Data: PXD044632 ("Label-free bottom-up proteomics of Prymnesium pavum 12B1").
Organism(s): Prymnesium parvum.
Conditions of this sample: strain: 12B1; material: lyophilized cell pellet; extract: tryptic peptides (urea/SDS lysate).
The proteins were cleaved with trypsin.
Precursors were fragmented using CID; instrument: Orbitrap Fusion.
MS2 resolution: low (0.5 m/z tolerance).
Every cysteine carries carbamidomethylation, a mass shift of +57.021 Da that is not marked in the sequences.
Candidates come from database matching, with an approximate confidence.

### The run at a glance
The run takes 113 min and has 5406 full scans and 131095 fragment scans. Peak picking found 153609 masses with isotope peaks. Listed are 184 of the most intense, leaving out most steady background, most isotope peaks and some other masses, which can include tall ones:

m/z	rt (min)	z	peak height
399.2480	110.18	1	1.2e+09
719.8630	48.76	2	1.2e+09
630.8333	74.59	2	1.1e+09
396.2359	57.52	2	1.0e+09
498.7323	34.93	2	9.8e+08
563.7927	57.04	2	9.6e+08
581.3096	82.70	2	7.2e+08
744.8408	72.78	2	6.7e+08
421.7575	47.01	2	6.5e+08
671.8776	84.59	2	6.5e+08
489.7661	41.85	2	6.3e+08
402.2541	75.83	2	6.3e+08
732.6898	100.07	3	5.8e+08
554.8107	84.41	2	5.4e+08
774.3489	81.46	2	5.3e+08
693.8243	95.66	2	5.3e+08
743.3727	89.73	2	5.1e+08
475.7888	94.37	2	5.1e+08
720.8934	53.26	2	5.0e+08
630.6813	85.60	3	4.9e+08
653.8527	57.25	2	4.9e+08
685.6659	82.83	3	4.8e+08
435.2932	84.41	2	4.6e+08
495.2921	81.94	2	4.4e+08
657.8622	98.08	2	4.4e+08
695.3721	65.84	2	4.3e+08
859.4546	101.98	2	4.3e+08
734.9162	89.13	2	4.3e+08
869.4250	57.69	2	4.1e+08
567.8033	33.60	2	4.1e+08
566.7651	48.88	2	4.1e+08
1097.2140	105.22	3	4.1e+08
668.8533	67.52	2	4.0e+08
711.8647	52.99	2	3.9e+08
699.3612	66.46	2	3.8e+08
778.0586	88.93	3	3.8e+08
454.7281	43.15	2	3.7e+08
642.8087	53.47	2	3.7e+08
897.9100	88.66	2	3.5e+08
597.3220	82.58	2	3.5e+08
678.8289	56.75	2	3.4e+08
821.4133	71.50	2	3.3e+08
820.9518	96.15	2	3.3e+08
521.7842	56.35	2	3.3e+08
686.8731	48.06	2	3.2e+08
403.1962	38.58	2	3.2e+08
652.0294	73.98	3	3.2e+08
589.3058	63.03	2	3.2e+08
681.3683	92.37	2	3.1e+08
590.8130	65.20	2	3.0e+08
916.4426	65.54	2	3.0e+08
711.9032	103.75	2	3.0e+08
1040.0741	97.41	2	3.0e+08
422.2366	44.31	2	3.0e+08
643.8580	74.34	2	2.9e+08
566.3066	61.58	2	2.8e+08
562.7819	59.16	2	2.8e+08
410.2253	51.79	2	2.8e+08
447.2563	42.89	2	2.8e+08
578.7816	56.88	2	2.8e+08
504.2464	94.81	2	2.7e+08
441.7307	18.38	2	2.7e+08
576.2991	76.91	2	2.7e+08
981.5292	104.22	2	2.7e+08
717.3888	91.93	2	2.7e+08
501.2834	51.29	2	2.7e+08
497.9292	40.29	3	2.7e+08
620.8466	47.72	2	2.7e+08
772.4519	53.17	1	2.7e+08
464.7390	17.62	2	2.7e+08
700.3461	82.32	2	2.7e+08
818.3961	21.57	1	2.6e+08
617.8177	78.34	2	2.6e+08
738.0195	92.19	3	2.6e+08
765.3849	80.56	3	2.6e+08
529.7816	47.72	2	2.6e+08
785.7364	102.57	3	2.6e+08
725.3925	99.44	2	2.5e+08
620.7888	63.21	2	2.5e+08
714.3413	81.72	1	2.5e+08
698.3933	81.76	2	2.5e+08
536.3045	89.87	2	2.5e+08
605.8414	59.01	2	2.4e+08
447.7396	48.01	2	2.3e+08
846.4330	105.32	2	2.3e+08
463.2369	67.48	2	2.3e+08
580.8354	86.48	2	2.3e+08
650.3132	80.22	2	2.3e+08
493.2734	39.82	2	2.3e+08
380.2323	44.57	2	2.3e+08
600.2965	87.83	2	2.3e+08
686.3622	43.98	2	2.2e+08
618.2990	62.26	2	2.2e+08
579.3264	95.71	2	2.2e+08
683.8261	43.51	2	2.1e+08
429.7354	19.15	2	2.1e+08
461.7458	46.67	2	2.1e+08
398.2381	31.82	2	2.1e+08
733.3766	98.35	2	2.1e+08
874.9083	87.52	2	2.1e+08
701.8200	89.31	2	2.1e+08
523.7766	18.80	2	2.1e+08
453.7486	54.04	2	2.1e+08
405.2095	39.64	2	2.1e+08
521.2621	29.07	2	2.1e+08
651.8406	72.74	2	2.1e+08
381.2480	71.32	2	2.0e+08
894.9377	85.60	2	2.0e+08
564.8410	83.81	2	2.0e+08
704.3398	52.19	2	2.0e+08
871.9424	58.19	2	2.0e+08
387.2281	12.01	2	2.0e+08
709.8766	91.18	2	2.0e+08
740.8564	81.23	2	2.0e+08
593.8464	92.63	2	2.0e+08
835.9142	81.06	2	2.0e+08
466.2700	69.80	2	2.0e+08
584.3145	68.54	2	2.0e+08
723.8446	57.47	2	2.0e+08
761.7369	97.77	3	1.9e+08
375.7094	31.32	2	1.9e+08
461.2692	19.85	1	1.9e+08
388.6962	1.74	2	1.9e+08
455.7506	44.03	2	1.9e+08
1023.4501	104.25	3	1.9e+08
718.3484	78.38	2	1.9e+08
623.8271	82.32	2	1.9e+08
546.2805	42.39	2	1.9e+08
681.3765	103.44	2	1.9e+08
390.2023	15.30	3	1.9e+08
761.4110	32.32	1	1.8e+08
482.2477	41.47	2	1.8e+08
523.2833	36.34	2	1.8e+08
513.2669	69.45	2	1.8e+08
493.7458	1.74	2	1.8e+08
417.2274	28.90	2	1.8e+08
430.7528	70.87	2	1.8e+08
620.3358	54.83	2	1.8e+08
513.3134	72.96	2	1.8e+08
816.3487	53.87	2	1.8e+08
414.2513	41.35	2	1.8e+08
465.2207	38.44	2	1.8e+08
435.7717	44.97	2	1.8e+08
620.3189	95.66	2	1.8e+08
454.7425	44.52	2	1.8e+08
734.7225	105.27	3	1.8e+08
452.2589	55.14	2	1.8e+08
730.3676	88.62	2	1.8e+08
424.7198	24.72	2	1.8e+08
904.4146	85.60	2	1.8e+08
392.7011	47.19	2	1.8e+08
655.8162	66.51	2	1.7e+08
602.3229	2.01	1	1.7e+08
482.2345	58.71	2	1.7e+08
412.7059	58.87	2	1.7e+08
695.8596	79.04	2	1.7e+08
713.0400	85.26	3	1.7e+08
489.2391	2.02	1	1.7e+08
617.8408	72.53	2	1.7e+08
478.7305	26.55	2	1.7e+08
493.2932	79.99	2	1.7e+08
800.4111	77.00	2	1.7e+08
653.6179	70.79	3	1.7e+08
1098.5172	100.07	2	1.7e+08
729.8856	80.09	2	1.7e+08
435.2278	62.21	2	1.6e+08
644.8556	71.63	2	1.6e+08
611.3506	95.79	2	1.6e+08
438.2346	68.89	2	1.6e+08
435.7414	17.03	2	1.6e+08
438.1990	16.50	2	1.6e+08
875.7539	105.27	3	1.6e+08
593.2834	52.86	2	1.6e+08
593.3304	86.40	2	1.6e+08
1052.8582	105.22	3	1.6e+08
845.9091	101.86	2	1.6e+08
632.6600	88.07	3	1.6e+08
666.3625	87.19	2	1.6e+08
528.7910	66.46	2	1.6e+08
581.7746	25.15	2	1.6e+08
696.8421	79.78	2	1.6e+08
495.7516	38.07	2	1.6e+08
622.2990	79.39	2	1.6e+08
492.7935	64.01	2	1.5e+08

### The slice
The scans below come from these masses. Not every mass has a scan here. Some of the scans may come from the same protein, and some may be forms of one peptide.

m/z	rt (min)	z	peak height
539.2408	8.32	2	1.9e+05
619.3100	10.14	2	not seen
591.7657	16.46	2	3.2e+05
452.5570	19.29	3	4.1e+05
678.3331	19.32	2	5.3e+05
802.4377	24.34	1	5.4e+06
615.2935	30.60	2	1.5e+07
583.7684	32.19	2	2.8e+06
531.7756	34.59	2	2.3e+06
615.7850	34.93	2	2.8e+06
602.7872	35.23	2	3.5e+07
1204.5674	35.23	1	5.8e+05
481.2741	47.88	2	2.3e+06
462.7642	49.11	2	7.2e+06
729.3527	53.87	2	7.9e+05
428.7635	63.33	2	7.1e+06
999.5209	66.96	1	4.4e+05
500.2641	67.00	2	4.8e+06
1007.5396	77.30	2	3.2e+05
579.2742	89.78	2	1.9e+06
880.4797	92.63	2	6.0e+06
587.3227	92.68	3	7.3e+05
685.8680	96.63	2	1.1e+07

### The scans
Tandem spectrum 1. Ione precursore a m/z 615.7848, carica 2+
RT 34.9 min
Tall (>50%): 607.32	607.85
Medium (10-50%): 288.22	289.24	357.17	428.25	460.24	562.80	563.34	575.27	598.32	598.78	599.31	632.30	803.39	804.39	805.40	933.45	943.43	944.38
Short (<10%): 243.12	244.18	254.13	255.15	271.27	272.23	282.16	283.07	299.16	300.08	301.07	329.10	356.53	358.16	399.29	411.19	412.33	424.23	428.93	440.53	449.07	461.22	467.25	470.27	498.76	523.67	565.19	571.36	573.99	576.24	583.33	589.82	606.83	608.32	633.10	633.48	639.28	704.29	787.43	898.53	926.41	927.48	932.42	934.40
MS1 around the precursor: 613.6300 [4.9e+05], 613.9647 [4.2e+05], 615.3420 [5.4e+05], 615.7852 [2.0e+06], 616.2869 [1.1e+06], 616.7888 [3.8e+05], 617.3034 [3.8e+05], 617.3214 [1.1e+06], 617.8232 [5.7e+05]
Fragment matches: 288.22 = y2+ | 460.24 = y4+ | 575.27 = y5+ | 632.30 = y6+ | 803.39 = y8+ | 932.42 = y9+ | 299.16 = b3+ | 428.25 = b4+ | 599.31 = b6+ | 943.43 = b10+ | 282.16 = b3-NH3+ | 411.19 = b4-NH3+ | 467.25 = b5-H2O+ | 639.28 = b7-NH3+ | 926.41 = b10-NH3+ | 606.83 = precursor-H2O++ | 633.10 = y6+ iso1 | 927.48 = b10-NH3+ iso1
What it could be: {"QGIEGNGN(deam)GDLR": 0.95}

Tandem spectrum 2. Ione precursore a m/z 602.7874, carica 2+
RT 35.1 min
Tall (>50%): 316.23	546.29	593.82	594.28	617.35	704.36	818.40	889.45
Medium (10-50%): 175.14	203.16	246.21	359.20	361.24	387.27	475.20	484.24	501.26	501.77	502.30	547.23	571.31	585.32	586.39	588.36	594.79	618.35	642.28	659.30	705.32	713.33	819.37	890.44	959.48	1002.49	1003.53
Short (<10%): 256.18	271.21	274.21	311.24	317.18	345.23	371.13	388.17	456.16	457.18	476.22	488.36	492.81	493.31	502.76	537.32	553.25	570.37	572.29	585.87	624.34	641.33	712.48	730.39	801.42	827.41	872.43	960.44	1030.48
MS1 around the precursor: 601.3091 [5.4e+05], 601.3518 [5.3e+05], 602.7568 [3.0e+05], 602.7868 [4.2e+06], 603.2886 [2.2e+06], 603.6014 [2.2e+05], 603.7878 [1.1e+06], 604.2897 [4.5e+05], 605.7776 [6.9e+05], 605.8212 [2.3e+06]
Fragment matches: 246.21 = y2+ | 361.24 = y3+ | 475.20 = y4+ | 546.29 = y5+ | 617.35 = y6+ | 704.36 = y7+ | 818.40 = y8+ | 889.45 = y9+ | 1002.49 = y10+ | 501.77 = y10++ | 537.32 = y11++ | 203.16 = b2+ | 316.23 = b3+ | 387.27 = b4+ | 501.26 = b5+ | 588.36 = b6+ | 659.30 = b7+ | 730.39 = b8+ | 959.48 = b10+ | 1030.48 = b11+ | 457.18 = y4-H2O+ | 801.42 = y8-NH3+ | 872.43 = y9-NH3+ | 492.81 = y10-H2O++ | 484.24 = b5-NH3+ | 570.37 = b6-H2O+ | 571.31 = b6-NH3+ | 641.33 = b7-H2O+ | 642.28 = b7-NH3+ | 712.48 = b8-H2O+ | 713.33 = b8-NH3+ | 827.41 = b9-NH3+ | 359.20 = a4+ | 175.14 = y1+ or a2+ | 593.82 = precursor-H2O++ | 388.17 = b4+ iso1 | 476.22 = y4+ iso1 | 547.23 = y5+ iso1 | 572.29 = b6-NH3+ iso1 | 618.35 = y6+ iso1 | 705.32 = y7+ iso1 | 819.37 = y8+ iso1 | 890.44 = y9+ iso1 | 960.44 = b10+ iso1 | 1003.53 = y10+ iso1
What it could be: {"MALANSAANDAR": 0.99}

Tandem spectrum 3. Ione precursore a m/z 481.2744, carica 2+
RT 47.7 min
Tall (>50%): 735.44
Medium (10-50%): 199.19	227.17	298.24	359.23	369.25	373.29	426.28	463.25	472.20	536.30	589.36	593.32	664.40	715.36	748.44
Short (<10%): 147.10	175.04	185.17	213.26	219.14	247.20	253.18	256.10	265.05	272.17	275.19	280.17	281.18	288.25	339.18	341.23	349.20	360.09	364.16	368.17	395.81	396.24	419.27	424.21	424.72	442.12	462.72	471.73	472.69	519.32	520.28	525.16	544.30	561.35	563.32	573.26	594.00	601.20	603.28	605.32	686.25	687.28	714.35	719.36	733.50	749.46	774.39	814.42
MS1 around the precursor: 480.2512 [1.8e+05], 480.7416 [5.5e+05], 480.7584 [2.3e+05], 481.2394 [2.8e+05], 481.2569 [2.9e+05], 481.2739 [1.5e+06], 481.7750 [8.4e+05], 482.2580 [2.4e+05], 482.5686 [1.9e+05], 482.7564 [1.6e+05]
Fragment matches: 175.04 = y1+ | 373.29 = y3+ | 536.30 = y4+ | 593.32 = y5+ | 664.40 = y6+ | 735.44 = y7+ | 227.17 = b2+ | 298.24 = b3+ | 369.25 = b4+ | 426.28 = b5+ | 589.36 = b6+ | 519.32 = y4-NH3+ | 359.23 = y7-H2O++ | 280.17 = b3-H2O+ | 199.19 = a2+ | 341.23 = a4+ | 561.35 = a6+ | 472.20 = precursor-H2O++ | 520.28 = y4-NH3+ iso1
What it could be: {"LLAAGYPTR": 0.99}

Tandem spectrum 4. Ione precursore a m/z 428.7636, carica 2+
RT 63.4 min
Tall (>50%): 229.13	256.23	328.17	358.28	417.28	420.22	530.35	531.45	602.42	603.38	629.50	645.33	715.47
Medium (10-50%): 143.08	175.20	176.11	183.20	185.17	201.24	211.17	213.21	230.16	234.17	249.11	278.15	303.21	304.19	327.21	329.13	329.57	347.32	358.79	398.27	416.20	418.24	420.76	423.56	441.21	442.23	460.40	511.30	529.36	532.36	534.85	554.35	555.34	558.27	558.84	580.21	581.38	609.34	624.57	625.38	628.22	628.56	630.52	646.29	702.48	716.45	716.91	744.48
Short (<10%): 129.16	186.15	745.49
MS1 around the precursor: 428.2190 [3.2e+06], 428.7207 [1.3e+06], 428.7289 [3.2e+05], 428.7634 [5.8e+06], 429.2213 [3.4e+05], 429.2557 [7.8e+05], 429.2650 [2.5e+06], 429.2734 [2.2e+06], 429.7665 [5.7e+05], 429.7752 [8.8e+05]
Fragment matches: 175.20 = y1+ | 303.21 = y2+ | 416.20 = y3+ | 529.36 = y4+ | 628.22 = y5+ | 229.13 = b2+ | 328.17 = b3+ | 441.21 = b4+ | 554.35 = b5+ | 398.27 = y3-H2O+ | 211.17 = b2-H2O+ | 201.24 = a2+
What it could be: {"LDVLLQR": 0.75}

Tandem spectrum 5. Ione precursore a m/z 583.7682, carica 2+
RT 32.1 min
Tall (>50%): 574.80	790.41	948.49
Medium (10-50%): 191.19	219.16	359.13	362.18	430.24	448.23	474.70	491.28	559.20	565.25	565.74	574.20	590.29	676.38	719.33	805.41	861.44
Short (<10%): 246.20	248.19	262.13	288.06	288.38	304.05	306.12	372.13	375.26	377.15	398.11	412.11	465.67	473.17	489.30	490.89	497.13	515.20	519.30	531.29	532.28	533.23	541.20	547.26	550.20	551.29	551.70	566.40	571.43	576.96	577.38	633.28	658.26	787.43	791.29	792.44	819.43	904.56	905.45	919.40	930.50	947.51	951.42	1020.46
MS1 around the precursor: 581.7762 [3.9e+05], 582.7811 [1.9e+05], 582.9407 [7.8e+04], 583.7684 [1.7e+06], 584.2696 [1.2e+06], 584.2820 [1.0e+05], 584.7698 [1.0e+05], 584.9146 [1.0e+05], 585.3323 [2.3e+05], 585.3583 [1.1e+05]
Fragment matches: 248.19 = y2+ | 362.18 = y3+ | 491.28 = y4+ | 590.29 = y5+ | 719.33 = y6+ | 790.41 = y7+ | 861.44 = y8+ | 948.49 = y9+ | 474.70 = y9++ | 219.16 = b2+ | 306.12 = b3+ | 377.15 = b4+ | 448.23 = b5+ | 577.38 = b6+ | 676.38 = b7+ | 805.41 = b8+ | 919.40 = b9+ | 1020.46 = b10+ | 473.17 = y4-H2O+ | 930.50 = y9-H2O+ | 288.06 = b3-H2O+ | 359.13 = b4-H2O+ | 430.24 = b5-H2O+ | 559.20 = b6-H2O+ | 658.26 = b7-H2O+ | 787.43 = b8-H2O+ | 191.19 = a2+ | 574.80 = precursor-H2O++ | 791.29 = y7+ iso1
What it could be: {"SMSAAEVENTK": 0.99}

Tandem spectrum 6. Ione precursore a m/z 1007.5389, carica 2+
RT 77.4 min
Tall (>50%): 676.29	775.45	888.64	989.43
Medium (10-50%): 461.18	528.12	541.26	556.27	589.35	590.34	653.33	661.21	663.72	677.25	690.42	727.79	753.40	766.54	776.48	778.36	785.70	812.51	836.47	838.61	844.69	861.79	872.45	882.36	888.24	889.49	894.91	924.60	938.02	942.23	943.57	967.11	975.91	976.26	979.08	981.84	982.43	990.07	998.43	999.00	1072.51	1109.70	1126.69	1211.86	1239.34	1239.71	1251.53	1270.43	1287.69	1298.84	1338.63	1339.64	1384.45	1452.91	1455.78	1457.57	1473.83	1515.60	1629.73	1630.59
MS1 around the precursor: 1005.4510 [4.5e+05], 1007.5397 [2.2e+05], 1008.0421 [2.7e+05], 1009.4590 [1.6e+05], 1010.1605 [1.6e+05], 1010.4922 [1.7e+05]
Fragment matches: 589.35 = y7+ | 676.29 = y8+ | 775.45 = y9+ | 888.64 = y10+ | 1072.51 = y12+ | 1287.69 = y14+ | 1473.83 = y16+ | 541.26 = b5+ | 1126.69 = b11+ | 1239.71 = b12+ | 1338.63 = b13+ | 1455.78 = y16-H2O+ | 998.43 = precursor-H2O++ | 590.34 = y7+ iso1 | 677.25 = y8+ iso1 | 776.48 = y9+ iso1 | 889.49 = y10+ iso1 | 1339.64 = b13+ iso1
What it could be: {"LLVSQGESQAIIVSGPSGSGK": 0.90}

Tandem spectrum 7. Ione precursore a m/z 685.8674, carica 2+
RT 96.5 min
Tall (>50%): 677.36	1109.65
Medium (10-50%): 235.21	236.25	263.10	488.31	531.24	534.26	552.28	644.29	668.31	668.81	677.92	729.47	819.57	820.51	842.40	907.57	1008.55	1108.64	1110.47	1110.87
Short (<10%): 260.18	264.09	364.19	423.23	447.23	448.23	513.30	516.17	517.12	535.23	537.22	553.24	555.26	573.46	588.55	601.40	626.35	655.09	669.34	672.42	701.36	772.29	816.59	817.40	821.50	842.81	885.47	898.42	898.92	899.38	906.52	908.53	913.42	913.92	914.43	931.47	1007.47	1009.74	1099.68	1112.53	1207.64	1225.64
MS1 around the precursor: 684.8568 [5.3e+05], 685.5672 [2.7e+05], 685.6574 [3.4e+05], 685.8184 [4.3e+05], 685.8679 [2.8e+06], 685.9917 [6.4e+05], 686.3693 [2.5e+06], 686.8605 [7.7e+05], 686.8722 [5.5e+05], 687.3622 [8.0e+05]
Fragment matches: 260.18 = y2+ | 423.23 = y3+ | 819.57 = y6+ | 906.52 = y7+ | 1007.47 = y8+ | 1108.64 = y9+ | 263.10 = b2+ | 364.19 = b3+ | 552.28 = b5+ | 447.23 = b4-H2O+ | 534.26 = b5-H2O+ | 235.21 = a2+ | 677.36 = precursor-H2O++
What it could be: {"YVTTSPWLYIK": 0.99}

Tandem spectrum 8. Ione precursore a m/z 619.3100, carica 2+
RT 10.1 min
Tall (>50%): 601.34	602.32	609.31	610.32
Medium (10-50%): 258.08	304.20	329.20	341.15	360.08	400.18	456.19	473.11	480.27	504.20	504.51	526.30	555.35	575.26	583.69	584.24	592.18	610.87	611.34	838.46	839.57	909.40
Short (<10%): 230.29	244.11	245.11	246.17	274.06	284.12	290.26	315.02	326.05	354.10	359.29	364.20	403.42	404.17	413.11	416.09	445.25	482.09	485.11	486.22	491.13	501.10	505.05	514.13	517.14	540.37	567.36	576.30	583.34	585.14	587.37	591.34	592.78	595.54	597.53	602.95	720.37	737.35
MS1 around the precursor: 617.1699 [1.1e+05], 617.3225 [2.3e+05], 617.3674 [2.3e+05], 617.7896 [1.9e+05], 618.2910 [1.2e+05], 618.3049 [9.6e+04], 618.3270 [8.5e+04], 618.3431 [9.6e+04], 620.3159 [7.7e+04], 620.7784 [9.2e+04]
Fragment matches: 284.12 = y2+ | 413.11 = y3+ | 609.31 = y5+ | 737.35 = y6+ | 838.46 = y7+ | 909.40 = y8+ | 526.30 = y10++ | 258.08 = b3+ | 329.20 = b4+ | 400.18 = b5+ | 501.10 = b6+ | 591.34 = y5-H2O+ | 720.37 = y6-NH3+ | 610.32 = precursor-H2O++ | 839.57 = y7+ iso1
What it could be: {"ADAAATQPVEHK": 0.99}

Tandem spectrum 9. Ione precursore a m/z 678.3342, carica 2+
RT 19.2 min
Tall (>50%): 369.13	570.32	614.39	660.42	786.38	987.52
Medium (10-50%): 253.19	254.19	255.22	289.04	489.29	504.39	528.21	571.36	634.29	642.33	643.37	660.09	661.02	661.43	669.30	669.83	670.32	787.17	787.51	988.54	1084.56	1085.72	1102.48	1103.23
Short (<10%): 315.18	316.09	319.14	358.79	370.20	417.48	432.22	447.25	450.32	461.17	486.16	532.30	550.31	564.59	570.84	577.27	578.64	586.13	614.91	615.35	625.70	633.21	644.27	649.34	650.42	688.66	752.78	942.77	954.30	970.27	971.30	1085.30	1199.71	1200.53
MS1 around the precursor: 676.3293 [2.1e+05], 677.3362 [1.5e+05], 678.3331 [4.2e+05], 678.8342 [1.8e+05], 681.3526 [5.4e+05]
Fragment matches: 570.32 = y5+ | 987.52 = y9+ | 1102.48 = y10+ | 1199.71 = y11+ | 369.13 = b3+ | 786.38 = b7+ | 450.32 = b8++ | 1084.56 = b10+ | 643.37 = a6+ | 669.30 = precursor-H2O++ | 370.20 = b3+ iso1 | 988.54 = y9+ iso1
What it could be: {"RPDSQSDLANPR": 0.99}

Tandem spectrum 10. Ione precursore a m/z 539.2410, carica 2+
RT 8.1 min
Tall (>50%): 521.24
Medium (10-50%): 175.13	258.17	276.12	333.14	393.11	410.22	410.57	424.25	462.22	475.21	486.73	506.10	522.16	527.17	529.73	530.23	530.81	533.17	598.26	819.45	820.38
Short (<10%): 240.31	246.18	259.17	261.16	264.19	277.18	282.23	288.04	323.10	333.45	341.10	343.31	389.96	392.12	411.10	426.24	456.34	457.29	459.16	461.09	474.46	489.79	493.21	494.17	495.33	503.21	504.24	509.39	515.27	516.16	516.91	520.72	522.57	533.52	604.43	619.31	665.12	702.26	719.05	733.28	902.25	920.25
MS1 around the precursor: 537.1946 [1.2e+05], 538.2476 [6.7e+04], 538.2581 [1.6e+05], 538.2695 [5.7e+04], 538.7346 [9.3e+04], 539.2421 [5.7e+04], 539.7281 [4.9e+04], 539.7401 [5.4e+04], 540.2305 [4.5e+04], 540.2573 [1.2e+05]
Fragment matches: 175.13 = y1+ | 246.18 = y2+ | 333.14 = y3+ | 462.22 = y4+ | 533.17 = y5+ | 604.43 = y6+ | 820.38 = y8+ | 475.21 = y9++ | 258.17 = b2+ | 515.27 = y5-H2O+ | 516.16 = y5-NH3+ | 702.26 = y7-NH3+ | 341.10 = b3-H2O+ | 527.17 = b5-H2O+ | 598.26 = b6-H2O+ | 530.23 = precursor-H2O++
What it could be: {"EQTDAAESAR": 0.99}

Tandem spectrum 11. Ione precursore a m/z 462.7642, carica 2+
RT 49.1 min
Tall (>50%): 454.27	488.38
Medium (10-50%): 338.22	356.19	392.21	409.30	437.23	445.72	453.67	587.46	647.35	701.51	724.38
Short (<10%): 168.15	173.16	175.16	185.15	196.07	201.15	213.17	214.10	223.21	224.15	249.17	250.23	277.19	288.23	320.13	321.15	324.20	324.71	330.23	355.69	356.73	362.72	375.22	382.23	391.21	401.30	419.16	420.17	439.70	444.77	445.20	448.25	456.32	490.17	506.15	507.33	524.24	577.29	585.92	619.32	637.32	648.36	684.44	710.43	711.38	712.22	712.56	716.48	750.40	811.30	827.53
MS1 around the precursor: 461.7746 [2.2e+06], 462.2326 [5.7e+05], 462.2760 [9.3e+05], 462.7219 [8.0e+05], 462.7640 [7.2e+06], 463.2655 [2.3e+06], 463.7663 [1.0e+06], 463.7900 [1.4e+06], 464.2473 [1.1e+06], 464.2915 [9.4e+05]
Fragment matches: 175.16 = y1+ | 288.23 = y2+ | 375.22 = y3+ | 488.38 = y4+ | 185.15 = b2+ | 437.23 = b4+ | 637.32 = b6+ | 750.40 = b7+ | 419.16 = b4-H2O+ | 619.32 = b6-H2O+ | 453.67 = precursor-H2O++
What it could be: {"ALHDISLR": 0.65}

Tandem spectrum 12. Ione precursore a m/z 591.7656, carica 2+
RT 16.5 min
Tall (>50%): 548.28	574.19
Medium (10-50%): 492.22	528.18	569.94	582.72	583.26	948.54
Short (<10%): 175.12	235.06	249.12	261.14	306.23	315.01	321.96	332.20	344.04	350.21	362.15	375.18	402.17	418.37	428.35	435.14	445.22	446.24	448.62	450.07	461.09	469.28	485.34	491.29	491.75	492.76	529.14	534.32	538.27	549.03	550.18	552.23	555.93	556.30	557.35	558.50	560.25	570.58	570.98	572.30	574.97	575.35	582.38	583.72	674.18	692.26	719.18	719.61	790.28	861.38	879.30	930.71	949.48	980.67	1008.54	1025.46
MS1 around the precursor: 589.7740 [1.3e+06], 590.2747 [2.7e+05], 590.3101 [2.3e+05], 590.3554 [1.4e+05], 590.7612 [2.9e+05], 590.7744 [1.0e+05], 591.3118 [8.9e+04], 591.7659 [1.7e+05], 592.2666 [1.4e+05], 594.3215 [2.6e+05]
Relative to scan 5, this peptide measures about 15.99 Da heavier. Recurring here: that scan's y3+, y4+, y8+ and y9+. Shifted by that mass: that scan's b2+ to 235.06, b3+ to 321.96, b7+ to 692.26.
Fragment matches: 362.15 = y3+ | 491.29 = y4+ | 861.38 = y8+ | 948.54 = y9+ | 548.28 = y10++ | 235.06 = b2+ | 321.96 = b3+ | 692.26 = b7+ | 572.30 = y5-H2O+ | 375.18 = b4-H2O+ | 446.24 = b5-H2O+ | 674.18 = b7-H2O+ | 582.72 = precursor-H2O++ | 949.48 = y9+ iso1
What it could be: {"SM(ox)SAAEVENTK": 0.99}

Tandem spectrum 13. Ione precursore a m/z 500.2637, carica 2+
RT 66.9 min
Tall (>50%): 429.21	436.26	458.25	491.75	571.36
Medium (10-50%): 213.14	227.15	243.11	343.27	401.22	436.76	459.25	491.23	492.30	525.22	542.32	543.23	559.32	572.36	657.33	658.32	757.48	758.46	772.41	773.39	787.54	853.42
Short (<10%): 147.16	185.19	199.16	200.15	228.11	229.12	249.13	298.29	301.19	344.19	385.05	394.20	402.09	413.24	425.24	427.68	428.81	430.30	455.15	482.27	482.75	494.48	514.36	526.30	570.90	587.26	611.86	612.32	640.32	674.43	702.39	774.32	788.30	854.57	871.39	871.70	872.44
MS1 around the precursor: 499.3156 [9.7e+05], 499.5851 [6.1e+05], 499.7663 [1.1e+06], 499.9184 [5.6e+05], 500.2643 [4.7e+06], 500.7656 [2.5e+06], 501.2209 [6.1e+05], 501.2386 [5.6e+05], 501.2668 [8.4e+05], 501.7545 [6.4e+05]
Fragment matches: 147.16 = y1+ | 343.27 = y3+ | 458.25 = y4+ | 571.36 = y5+ | 757.48 = y6+ | 871.39 = y7+ | 436.26 = y7++ | 243.11 = b3+ | 429.21 = b4+ | 542.32 = b5+ | 657.33 = b6+ | 853.42 = b8+ | 525.22 = b5-NH3+ | 640.32 = b6-NH3+ | 491.75 = precursor-H2O++ | 430.30 = b4+ iso1 | 459.25 = y4+ iso1 | 526.30 = b5-NH3+ iso1 | 543.23 = b5+ iso1 | 572.36 = y5+ iso1 | 658.32 = b6+ iso1 | 758.46 = y6+ iso1 | 854.57 = b8+ iso1
What it could be: {"GANWIDPVK": 0.99}

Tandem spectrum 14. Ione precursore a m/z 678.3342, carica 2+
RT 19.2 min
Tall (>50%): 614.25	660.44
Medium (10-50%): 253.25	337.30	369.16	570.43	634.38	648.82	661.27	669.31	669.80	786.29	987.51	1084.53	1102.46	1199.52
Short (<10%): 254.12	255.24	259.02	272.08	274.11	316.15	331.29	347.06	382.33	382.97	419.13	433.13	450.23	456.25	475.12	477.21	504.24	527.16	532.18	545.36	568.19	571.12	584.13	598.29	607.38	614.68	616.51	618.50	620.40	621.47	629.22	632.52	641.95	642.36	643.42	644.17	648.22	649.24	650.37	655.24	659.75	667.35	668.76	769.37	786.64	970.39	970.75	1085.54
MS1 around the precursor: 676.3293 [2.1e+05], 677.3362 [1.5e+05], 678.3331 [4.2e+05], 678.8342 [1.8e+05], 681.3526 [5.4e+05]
Same precursor as scan 9 and at about the same time. The peaks in common include scan 9's b3+, b7+, b10+, y5+, y9+, y10+ and y11+.
Fragment matches: 272.08 = y2+ | 570.43 = y5+ | 987.51 = y9+ | 1102.46 = y10+ | 1199.52 = y11+ | 369.16 = b3+ | 456.25 = b4+ | 584.13 = b5+ | 786.29 = b7+ | 1084.53 = b10+ | 667.35 = y6-H2O+ | 769.37 = b7-NH3+ | 669.31 = precursor-H2O++ | 1085.54 = b10+ iso1
What it could be: {"RPDSQSDLANPR": 0.99}

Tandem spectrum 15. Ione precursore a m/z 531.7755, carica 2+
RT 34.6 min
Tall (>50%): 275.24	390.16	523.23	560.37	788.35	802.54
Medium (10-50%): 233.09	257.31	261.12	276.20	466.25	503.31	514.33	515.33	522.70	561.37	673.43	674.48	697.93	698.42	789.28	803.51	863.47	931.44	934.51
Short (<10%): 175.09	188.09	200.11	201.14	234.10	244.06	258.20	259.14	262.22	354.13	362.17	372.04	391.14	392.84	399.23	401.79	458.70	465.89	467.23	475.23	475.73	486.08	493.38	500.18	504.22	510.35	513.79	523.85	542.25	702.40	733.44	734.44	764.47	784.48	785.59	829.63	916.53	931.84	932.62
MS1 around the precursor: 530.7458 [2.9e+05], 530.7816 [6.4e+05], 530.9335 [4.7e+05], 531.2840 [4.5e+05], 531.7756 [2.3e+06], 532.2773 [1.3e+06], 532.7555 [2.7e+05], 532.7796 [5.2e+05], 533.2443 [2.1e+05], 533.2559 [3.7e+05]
Fragment matches: 275.24 = y2+ | 503.31 = y4+ | 560.37 = y5+ | 673.43 = y6+ | 802.54 = y7+ | 401.79 = y7++ | 931.44 = y8+ | 466.25 = y8++ | 261.12 = b2+ | 788.35 = b7+ | 916.53 = b8+ | 257.31 = y2-H2O+ | 784.48 = y7-H2O+ | 542.25 = b5-H2O+ | 233.09 = a2+ | 362.17 = a3+ | 475.23 = a4+ | 390.16 = b3+ or y3+ | 523.23 = precursor-H2O++ | 504.22 = y4+ iso1 | 561.37 = y5+ iso1 | 674.48 = y6+ iso1 | 785.59 = y7-H2O+ iso1 | 789.28 = b7+ iso1 | 803.51 = y7+ iso1
What it could be: {"MEELGLDKK": 0.99}

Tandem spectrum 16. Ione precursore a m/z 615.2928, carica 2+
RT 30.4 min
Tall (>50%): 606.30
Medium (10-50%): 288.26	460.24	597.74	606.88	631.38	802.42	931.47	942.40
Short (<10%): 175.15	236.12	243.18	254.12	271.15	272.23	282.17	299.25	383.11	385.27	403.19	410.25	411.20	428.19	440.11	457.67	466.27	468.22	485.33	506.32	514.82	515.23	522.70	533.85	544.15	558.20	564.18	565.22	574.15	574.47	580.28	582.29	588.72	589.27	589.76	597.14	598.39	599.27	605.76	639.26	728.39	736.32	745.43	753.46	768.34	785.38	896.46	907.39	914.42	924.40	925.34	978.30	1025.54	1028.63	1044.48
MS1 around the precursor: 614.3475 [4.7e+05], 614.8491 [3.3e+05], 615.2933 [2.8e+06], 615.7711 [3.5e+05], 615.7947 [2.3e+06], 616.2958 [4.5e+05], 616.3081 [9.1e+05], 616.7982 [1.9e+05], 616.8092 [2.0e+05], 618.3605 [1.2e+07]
Compared with scan 1, this peptide measures about 0.98 Da lighter. Recurring here: that scan's b3+, b4+, y2+ and y4+.
Fragment matches: 175.15 = y1+ | 288.26 = y2+ | 403.19 = y3+ | 460.24 = y4+ | 574.47 = y5+ | 631.38 = y6+ | 745.43 = y7+ | 802.42 = y8+ | 931.47 = y9+ | 466.27 = y9++ | 1044.48 = y10+ | 299.25 = b3+ | 428.19 = b4+ | 942.40 = b10+ | 785.38 = y8-NH3+ | 282.17 = b3-NH3+ | 410.25 = b4-H2O+ | 411.20 = b4-NH3+ | 468.22 = b5-NH3+ | 582.29 = b6-NH3+ | 753.46 = b8-NH3+ | 924.40 = b10-H2O+ | 606.30 = precursor-H2O++
What it could be: {"QGIEGNGNGDLR": 0.99}

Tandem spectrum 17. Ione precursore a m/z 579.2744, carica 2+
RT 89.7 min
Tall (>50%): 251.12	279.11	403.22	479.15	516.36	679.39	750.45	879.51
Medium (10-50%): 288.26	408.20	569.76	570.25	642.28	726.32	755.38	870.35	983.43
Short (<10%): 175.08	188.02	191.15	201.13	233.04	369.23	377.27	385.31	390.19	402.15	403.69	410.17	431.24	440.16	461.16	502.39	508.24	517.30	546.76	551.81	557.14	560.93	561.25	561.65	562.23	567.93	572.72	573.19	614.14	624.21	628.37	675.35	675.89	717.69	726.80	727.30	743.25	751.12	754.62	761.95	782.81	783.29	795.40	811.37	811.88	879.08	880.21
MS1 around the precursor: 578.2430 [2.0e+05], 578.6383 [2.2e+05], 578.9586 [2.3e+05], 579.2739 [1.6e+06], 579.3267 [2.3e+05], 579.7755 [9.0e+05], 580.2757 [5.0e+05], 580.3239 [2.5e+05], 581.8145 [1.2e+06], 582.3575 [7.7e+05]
Fragment matches: 175.08 = y1+ | 288.26 = y2+ | 403.22 = y3+ | 516.36 = y4+ | 679.39 = y5+ | 750.45 = y6+ | 879.51 = y7+ | 440.16 = y7++ | 279.11 = b2+ | 408.20 = b3+ | 479.15 = b4+ | 642.28 = b5+ | 755.38 = b6+ | 870.35 = b7+ | 983.43 = b8+ | 385.31 = y3-H2O+ | 390.19 = b3-H2O+ | 461.16 = b4-H2O+ | 624.21 = b5-H2O+ | 251.12 = a2+ | 570.25 = precursor-H2O++ | 517.30 = y4+ iso1
What it could be: {"DYEAYLDLR": 0.99}

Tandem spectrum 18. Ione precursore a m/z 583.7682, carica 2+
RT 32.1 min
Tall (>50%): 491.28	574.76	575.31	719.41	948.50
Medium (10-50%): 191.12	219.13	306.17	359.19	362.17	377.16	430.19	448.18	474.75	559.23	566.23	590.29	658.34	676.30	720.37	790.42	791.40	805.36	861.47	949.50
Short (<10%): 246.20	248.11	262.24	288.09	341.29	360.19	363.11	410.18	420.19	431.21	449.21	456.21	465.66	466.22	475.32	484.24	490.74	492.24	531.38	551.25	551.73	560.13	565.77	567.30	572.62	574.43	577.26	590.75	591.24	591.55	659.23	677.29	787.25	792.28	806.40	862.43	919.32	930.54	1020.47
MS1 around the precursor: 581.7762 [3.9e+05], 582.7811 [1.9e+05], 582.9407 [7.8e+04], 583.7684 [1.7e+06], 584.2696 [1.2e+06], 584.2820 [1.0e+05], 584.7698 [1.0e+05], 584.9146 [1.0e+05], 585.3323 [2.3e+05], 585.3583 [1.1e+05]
Same precursor as scan 5 and at about the same time. Recurring here: that scan's y3+, y4+, y5+, y6+, y7+, y8+, y9+ and y9++.
Fragment matches: 248.11 = y2+ | 362.17 = y3+ | 491.28 = y4+ | 590.29 = y5+ | 719.41 = y6+ | 790.42 = y7+ | 861.47 = y8+ | 948.50 = y9+ | 474.75 = y9++ | 219.13 = b2+ | 306.17 = b3+ | 377.16 = b4+ | 448.18 = b5+ | 577.26 = b6+ | 676.30 = b7+ | 805.36 = b8+ | 919.32 = b9+ | 1020.47 = b10+ | 930.54 = y9-H2O+ | 288.09 = b3-H2O+ | 359.19 = b4-H2O+ | 430.19 = b5-H2O+ | 559.23 = b6-H2O+ | 658.34 = b7-H2O+ | 191.12 = a2+ | 420.19 = a5+ | 574.76 = precursor-H2O++ | 363.11 = y3+ iso1 | 449.21 = b5+ iso1 | 492.24 = y4+ iso1 | 560.13 = b6-H2O+ iso1 | 659.23 = b7-H2O+ iso1 | 677.29 = b7+ iso1 | 720.37 = y6+ iso1 | 791.40 = y7+ iso1 | 806.40 = b8+ iso1 | 862.43 = y8+ iso1 | 949.50 = y9+ iso1
What it could be: {"SMSAAEVENTK": 0.99}

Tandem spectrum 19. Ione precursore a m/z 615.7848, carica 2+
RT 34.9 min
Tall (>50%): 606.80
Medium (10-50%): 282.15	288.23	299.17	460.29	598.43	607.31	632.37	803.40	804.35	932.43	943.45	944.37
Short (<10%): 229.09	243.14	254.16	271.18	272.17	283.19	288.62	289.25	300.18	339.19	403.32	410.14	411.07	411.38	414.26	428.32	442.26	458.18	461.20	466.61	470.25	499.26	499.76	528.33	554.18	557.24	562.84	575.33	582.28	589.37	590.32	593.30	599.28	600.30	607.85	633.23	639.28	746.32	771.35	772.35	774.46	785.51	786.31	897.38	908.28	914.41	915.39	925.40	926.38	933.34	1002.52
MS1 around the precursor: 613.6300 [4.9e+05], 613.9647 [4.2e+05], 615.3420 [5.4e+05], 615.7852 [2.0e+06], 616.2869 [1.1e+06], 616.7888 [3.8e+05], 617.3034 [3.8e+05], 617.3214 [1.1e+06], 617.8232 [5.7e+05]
Same precursor as scan 1 and at about the same time. Recurring here: scan 1's b4+, b10+, y2+, y4+, y5+, y6+, y8+ and y9+.
Fragment matches: 288.23 = y2+ | 403.32 = y3+ | 460.29 = y4+ | 575.33 = y5+ | 632.37 = y6+ | 746.32 = y7+ | 803.40 = y8+ | 932.43 = y9+ | 299.17 = b3+ | 428.32 = b4+ | 771.35 = b8+ | 943.45 = b10+ | 442.26 = y4-H2O+ | 914.41 = y9-H2O+ | 282.15 = b3-NH3+ | 410.14 = b4-H2O+ | 582.28 = b6-NH3+ | 639.28 = b7-NH3+ | 925.40 = b10-H2O+ | 606.80 = precursor-H2O++ | 461.20 = y4+ iso1 | 633.23 = y6+ iso1 | 804.35 = y8+ iso1 | 933.34 = y9+ iso1 | 944.37 = b10+ iso1
What it could be: {"QGIEGNGN(deam)GDLR": 0.99}

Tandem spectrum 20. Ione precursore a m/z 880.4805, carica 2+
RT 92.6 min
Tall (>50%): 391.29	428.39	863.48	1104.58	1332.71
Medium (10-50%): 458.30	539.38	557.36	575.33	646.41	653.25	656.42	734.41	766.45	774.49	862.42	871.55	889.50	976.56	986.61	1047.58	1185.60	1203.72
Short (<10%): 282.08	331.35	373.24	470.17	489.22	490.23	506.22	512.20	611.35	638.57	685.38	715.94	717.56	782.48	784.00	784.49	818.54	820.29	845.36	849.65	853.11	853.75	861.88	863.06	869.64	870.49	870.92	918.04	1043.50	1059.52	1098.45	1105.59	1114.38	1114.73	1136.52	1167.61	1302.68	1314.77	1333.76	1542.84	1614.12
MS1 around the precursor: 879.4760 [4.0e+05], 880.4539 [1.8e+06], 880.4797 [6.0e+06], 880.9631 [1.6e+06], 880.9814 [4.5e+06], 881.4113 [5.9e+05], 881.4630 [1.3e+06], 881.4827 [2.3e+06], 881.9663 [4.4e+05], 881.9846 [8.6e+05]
Fragment matches: 331.35 = y3+ | 428.39 = y4+ | 575.33 = y5+ | 646.41 = y6+ | 717.56 = y7+ | 774.49 = y8+ | 889.50 = y9+ | 976.56 = y10+ | 1047.58 = y11+ | 1104.58 = y12+ | 1203.72 = y13+ | 1302.68 = y14+ | 458.30 = b5+ | 557.36 = b6+ | 656.42 = b7+ | 784.49 = b9+ | 986.61 = b11+ | 1043.50 = b12+ | 1114.73 = b13+ | 1185.60 = b14+ | 1332.71 = b15+ | 1542.84 = b17+ | 539.38 = b6-H2O+ | 638.57 = b7-H2O+ | 766.45 = b9-H2O+ | 1167.61 = b14-H2O+ | 1314.77 = b15-H2O+ | 685.38 = a8+ | 1105.59 = y12+ iso1 | 1333.76 = b15+ iso1
What it could be: {"VSSLAVVGASDGAAFPLAK": 0.99}

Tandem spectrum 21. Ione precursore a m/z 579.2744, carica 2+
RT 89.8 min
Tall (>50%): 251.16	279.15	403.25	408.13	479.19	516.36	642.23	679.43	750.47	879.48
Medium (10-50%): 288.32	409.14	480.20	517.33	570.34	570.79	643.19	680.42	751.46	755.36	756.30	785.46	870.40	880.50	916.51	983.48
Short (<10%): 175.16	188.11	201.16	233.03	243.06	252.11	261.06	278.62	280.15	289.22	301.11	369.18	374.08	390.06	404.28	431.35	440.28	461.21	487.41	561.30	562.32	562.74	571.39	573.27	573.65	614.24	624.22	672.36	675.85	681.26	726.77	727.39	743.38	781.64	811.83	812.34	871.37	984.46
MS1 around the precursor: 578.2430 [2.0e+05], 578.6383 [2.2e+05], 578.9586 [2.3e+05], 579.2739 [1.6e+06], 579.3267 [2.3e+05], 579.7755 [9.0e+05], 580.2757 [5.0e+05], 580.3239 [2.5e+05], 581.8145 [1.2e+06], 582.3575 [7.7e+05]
The same precursor as scan 17 and at about the same time. Recurring here: scan 17's y1+, y2+, y3+, y4+, y5+, y6+, y7+ and y7++.
Fragment matches: 175.16 = y1+ | 288.32 = y2+ | 403.25 = y3+ | 516.36 = y4+ | 679.43 = y5+ | 750.47 = y6+ | 879.48 = y7+ | 440.28 = y7++ | 279.15 = b2+ | 408.13 = b3+ | 479.19 = b4+ | 642.23 = b5+ | 755.36 = b6+ | 870.40 = b7+ | 983.48 = b8+ | 261.06 = b2-H2O+ | 461.21 = b4-H2O+ | 624.22 = b5-H2O+ | 251.16 = a2+ | 614.24 = a5+ | 727.39 = a6+ | 570.34 = precursor-H2O++ | 404.28 = y3+ iso1 | 409.14 = b3+ iso1 | 480.20 = b4+ iso1 | 517.33 = y4+ iso1 | 643.19 = b5+ iso1 | 680.42 = y5+ iso1 | 751.46 = y6+ iso1 | 756.30 = b6+ iso1 | 871.37 = b7+ iso1 | 880.50 = y7+ iso1 | 984.46 = b8+ iso1
What it could be: {"DYEAYLDLR": 0.99}

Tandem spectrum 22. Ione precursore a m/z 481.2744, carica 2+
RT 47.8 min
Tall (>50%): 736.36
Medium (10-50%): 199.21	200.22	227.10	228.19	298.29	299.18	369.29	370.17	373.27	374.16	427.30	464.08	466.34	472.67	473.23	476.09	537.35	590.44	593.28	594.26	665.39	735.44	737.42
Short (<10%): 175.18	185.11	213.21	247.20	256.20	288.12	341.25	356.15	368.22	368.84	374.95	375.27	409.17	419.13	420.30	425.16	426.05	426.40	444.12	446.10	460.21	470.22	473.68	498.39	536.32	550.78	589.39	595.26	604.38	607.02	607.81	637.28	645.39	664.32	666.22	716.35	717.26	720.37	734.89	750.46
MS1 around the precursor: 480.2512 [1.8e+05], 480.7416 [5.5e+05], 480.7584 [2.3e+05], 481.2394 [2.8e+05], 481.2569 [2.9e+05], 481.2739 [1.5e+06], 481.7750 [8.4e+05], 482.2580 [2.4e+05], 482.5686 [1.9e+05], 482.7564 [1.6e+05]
Same precursor as scan 3 and at about the same time. Shared peaks include scan 3's b5+, b6+, y1+, y3+, y4+, y5+, y6+ and y7+.
Fragment matches: 175.18 = y1+ | 373.27 = y3+ | 536.32 = y4+ | 593.28 = y5+ | 664.32 = y6+ | 735.44 = y7+ | 227.10 = b2+ | 298.29 = b3+ | 369.29 = b4+ | 426.40 = b5+ | 589.39 = b6+ | 199.21 = a2+ | 341.25 = a4+
What it could be: {"LLAAGYPTR": 0.99}

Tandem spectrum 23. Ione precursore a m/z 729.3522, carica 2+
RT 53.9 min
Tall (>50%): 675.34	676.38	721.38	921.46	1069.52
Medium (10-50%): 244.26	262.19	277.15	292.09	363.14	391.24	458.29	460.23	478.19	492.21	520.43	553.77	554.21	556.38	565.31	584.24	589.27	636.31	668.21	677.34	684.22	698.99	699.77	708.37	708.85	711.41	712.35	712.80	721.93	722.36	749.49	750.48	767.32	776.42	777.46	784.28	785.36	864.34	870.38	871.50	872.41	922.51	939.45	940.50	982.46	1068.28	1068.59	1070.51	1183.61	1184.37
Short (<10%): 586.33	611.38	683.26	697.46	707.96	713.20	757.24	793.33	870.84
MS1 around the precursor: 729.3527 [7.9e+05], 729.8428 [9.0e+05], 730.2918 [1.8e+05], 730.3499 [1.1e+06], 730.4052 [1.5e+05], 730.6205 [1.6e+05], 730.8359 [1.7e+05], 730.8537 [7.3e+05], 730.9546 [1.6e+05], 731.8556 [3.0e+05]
Fragment matches: no ion series assigned
What it could be: unknown

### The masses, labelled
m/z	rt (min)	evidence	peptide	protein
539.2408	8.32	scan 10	EQTDAAESAR	Myosin motor domain-containing protein (A0AB34JKD2)
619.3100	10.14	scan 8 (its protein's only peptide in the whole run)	ADAAATQPVEHK	Lipase maturation factor (A0AB34J535) (rests on one peptide)
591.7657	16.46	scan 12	SM(ox)SAAEVENTK	Myosin motor domain-containing protein (A0AB34JKD2)
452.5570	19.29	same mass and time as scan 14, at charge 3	RPDSQSDLANPR	Myosin motor domain-containing protein (A0AB34JKD2)
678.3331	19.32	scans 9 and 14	RPDSQSDLANPR	Myosin motor domain-containing protein (A0AB34JKD2)
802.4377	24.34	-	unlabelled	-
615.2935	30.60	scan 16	QGIEGNGNGDLR	Amine oxidase (A0AB34IUJ0)
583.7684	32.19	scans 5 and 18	SMSAAEVENTK	Myosin motor domain-containing protein (A0AB34JKD2)
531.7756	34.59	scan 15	MEELGLDKK	asparagine--tRNA ligase (A0AB34KAM8)
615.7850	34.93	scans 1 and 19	QGIEGNGN(deam)GDLR	Amine oxidase (A0AB34IUJ0)
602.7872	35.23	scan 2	MALANSAANDAR	Amine oxidase (A0AB34IUJ0)
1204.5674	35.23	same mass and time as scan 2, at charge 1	MALANSAANDAR	Amine oxidase (A0AB34IUJ0)
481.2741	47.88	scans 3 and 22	LLAAGYPTR	Myosin motor domain-containing protein (A0AB34JKD2)
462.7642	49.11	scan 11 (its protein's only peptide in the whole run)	ALHDISLR (uncertain)	Uncharacterized protein (A0AB34JHJ9), if the peptide is right (rests on one peptide)
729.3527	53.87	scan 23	unlabelled	-
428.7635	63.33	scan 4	LDVLLQR (uncertain)	asparagine--tRNA ligase (A0AB34KAM8), if the peptide is right
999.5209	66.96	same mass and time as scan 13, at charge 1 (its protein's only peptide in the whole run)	GANWIDPVK	Uncharacterized protein (A0AB34JID1) (rests on one peptide)
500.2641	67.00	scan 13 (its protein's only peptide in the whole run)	GANWIDPVK	Uncharacterized protein (A0AB34JID1) (rests on one peptide)
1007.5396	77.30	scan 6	LLVSQGESQAIIVSGPSGSGK	Myosin motor domain-containing protein (A0AB34JKD2)
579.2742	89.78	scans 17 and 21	DYEAYLDLR	asparagine--tRNA ligase (A0AB34KAM8)
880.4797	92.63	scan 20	VSSLAVVGASDGAAFPLAK	asparagine--tRNA ligase (A0AB34KAM8)
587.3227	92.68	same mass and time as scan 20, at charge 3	VSSLAVVGASDGAAFPLAK	asparagine--tRNA ligase (A0AB34KAM8)
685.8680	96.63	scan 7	YVTTSPWLYIK	Amine oxidase (A0AB34IUJ0)

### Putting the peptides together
- Scans 1, 2, 7, 16 and 19: 3 peptides of Amine oxidase (AB1Y20_008853, A0AB34IUJ0). These scans cover residues 72-83, 290-300 and 421-432 of its 658 residues.
- Scans 3, 5, 6, 9, 10, 12, 14, 18 and 22: 5 peptides of Myosin motor domain-containing protein (AB1Y20_021352, A0AB34JKD2). These scans cover residues 146-166, 701-709, 925-934, 1019-1030 and 1414-1424 of its 1561 residues.
- Scans 15, 17, 20 and 21: 3 peptides of asparagine--tRNA ligase (AB1Y20_001835, A0AB34KAM8). These scans cover residues 261-279 and 581-598 of its 640 residues. Scan 4 may belong here too.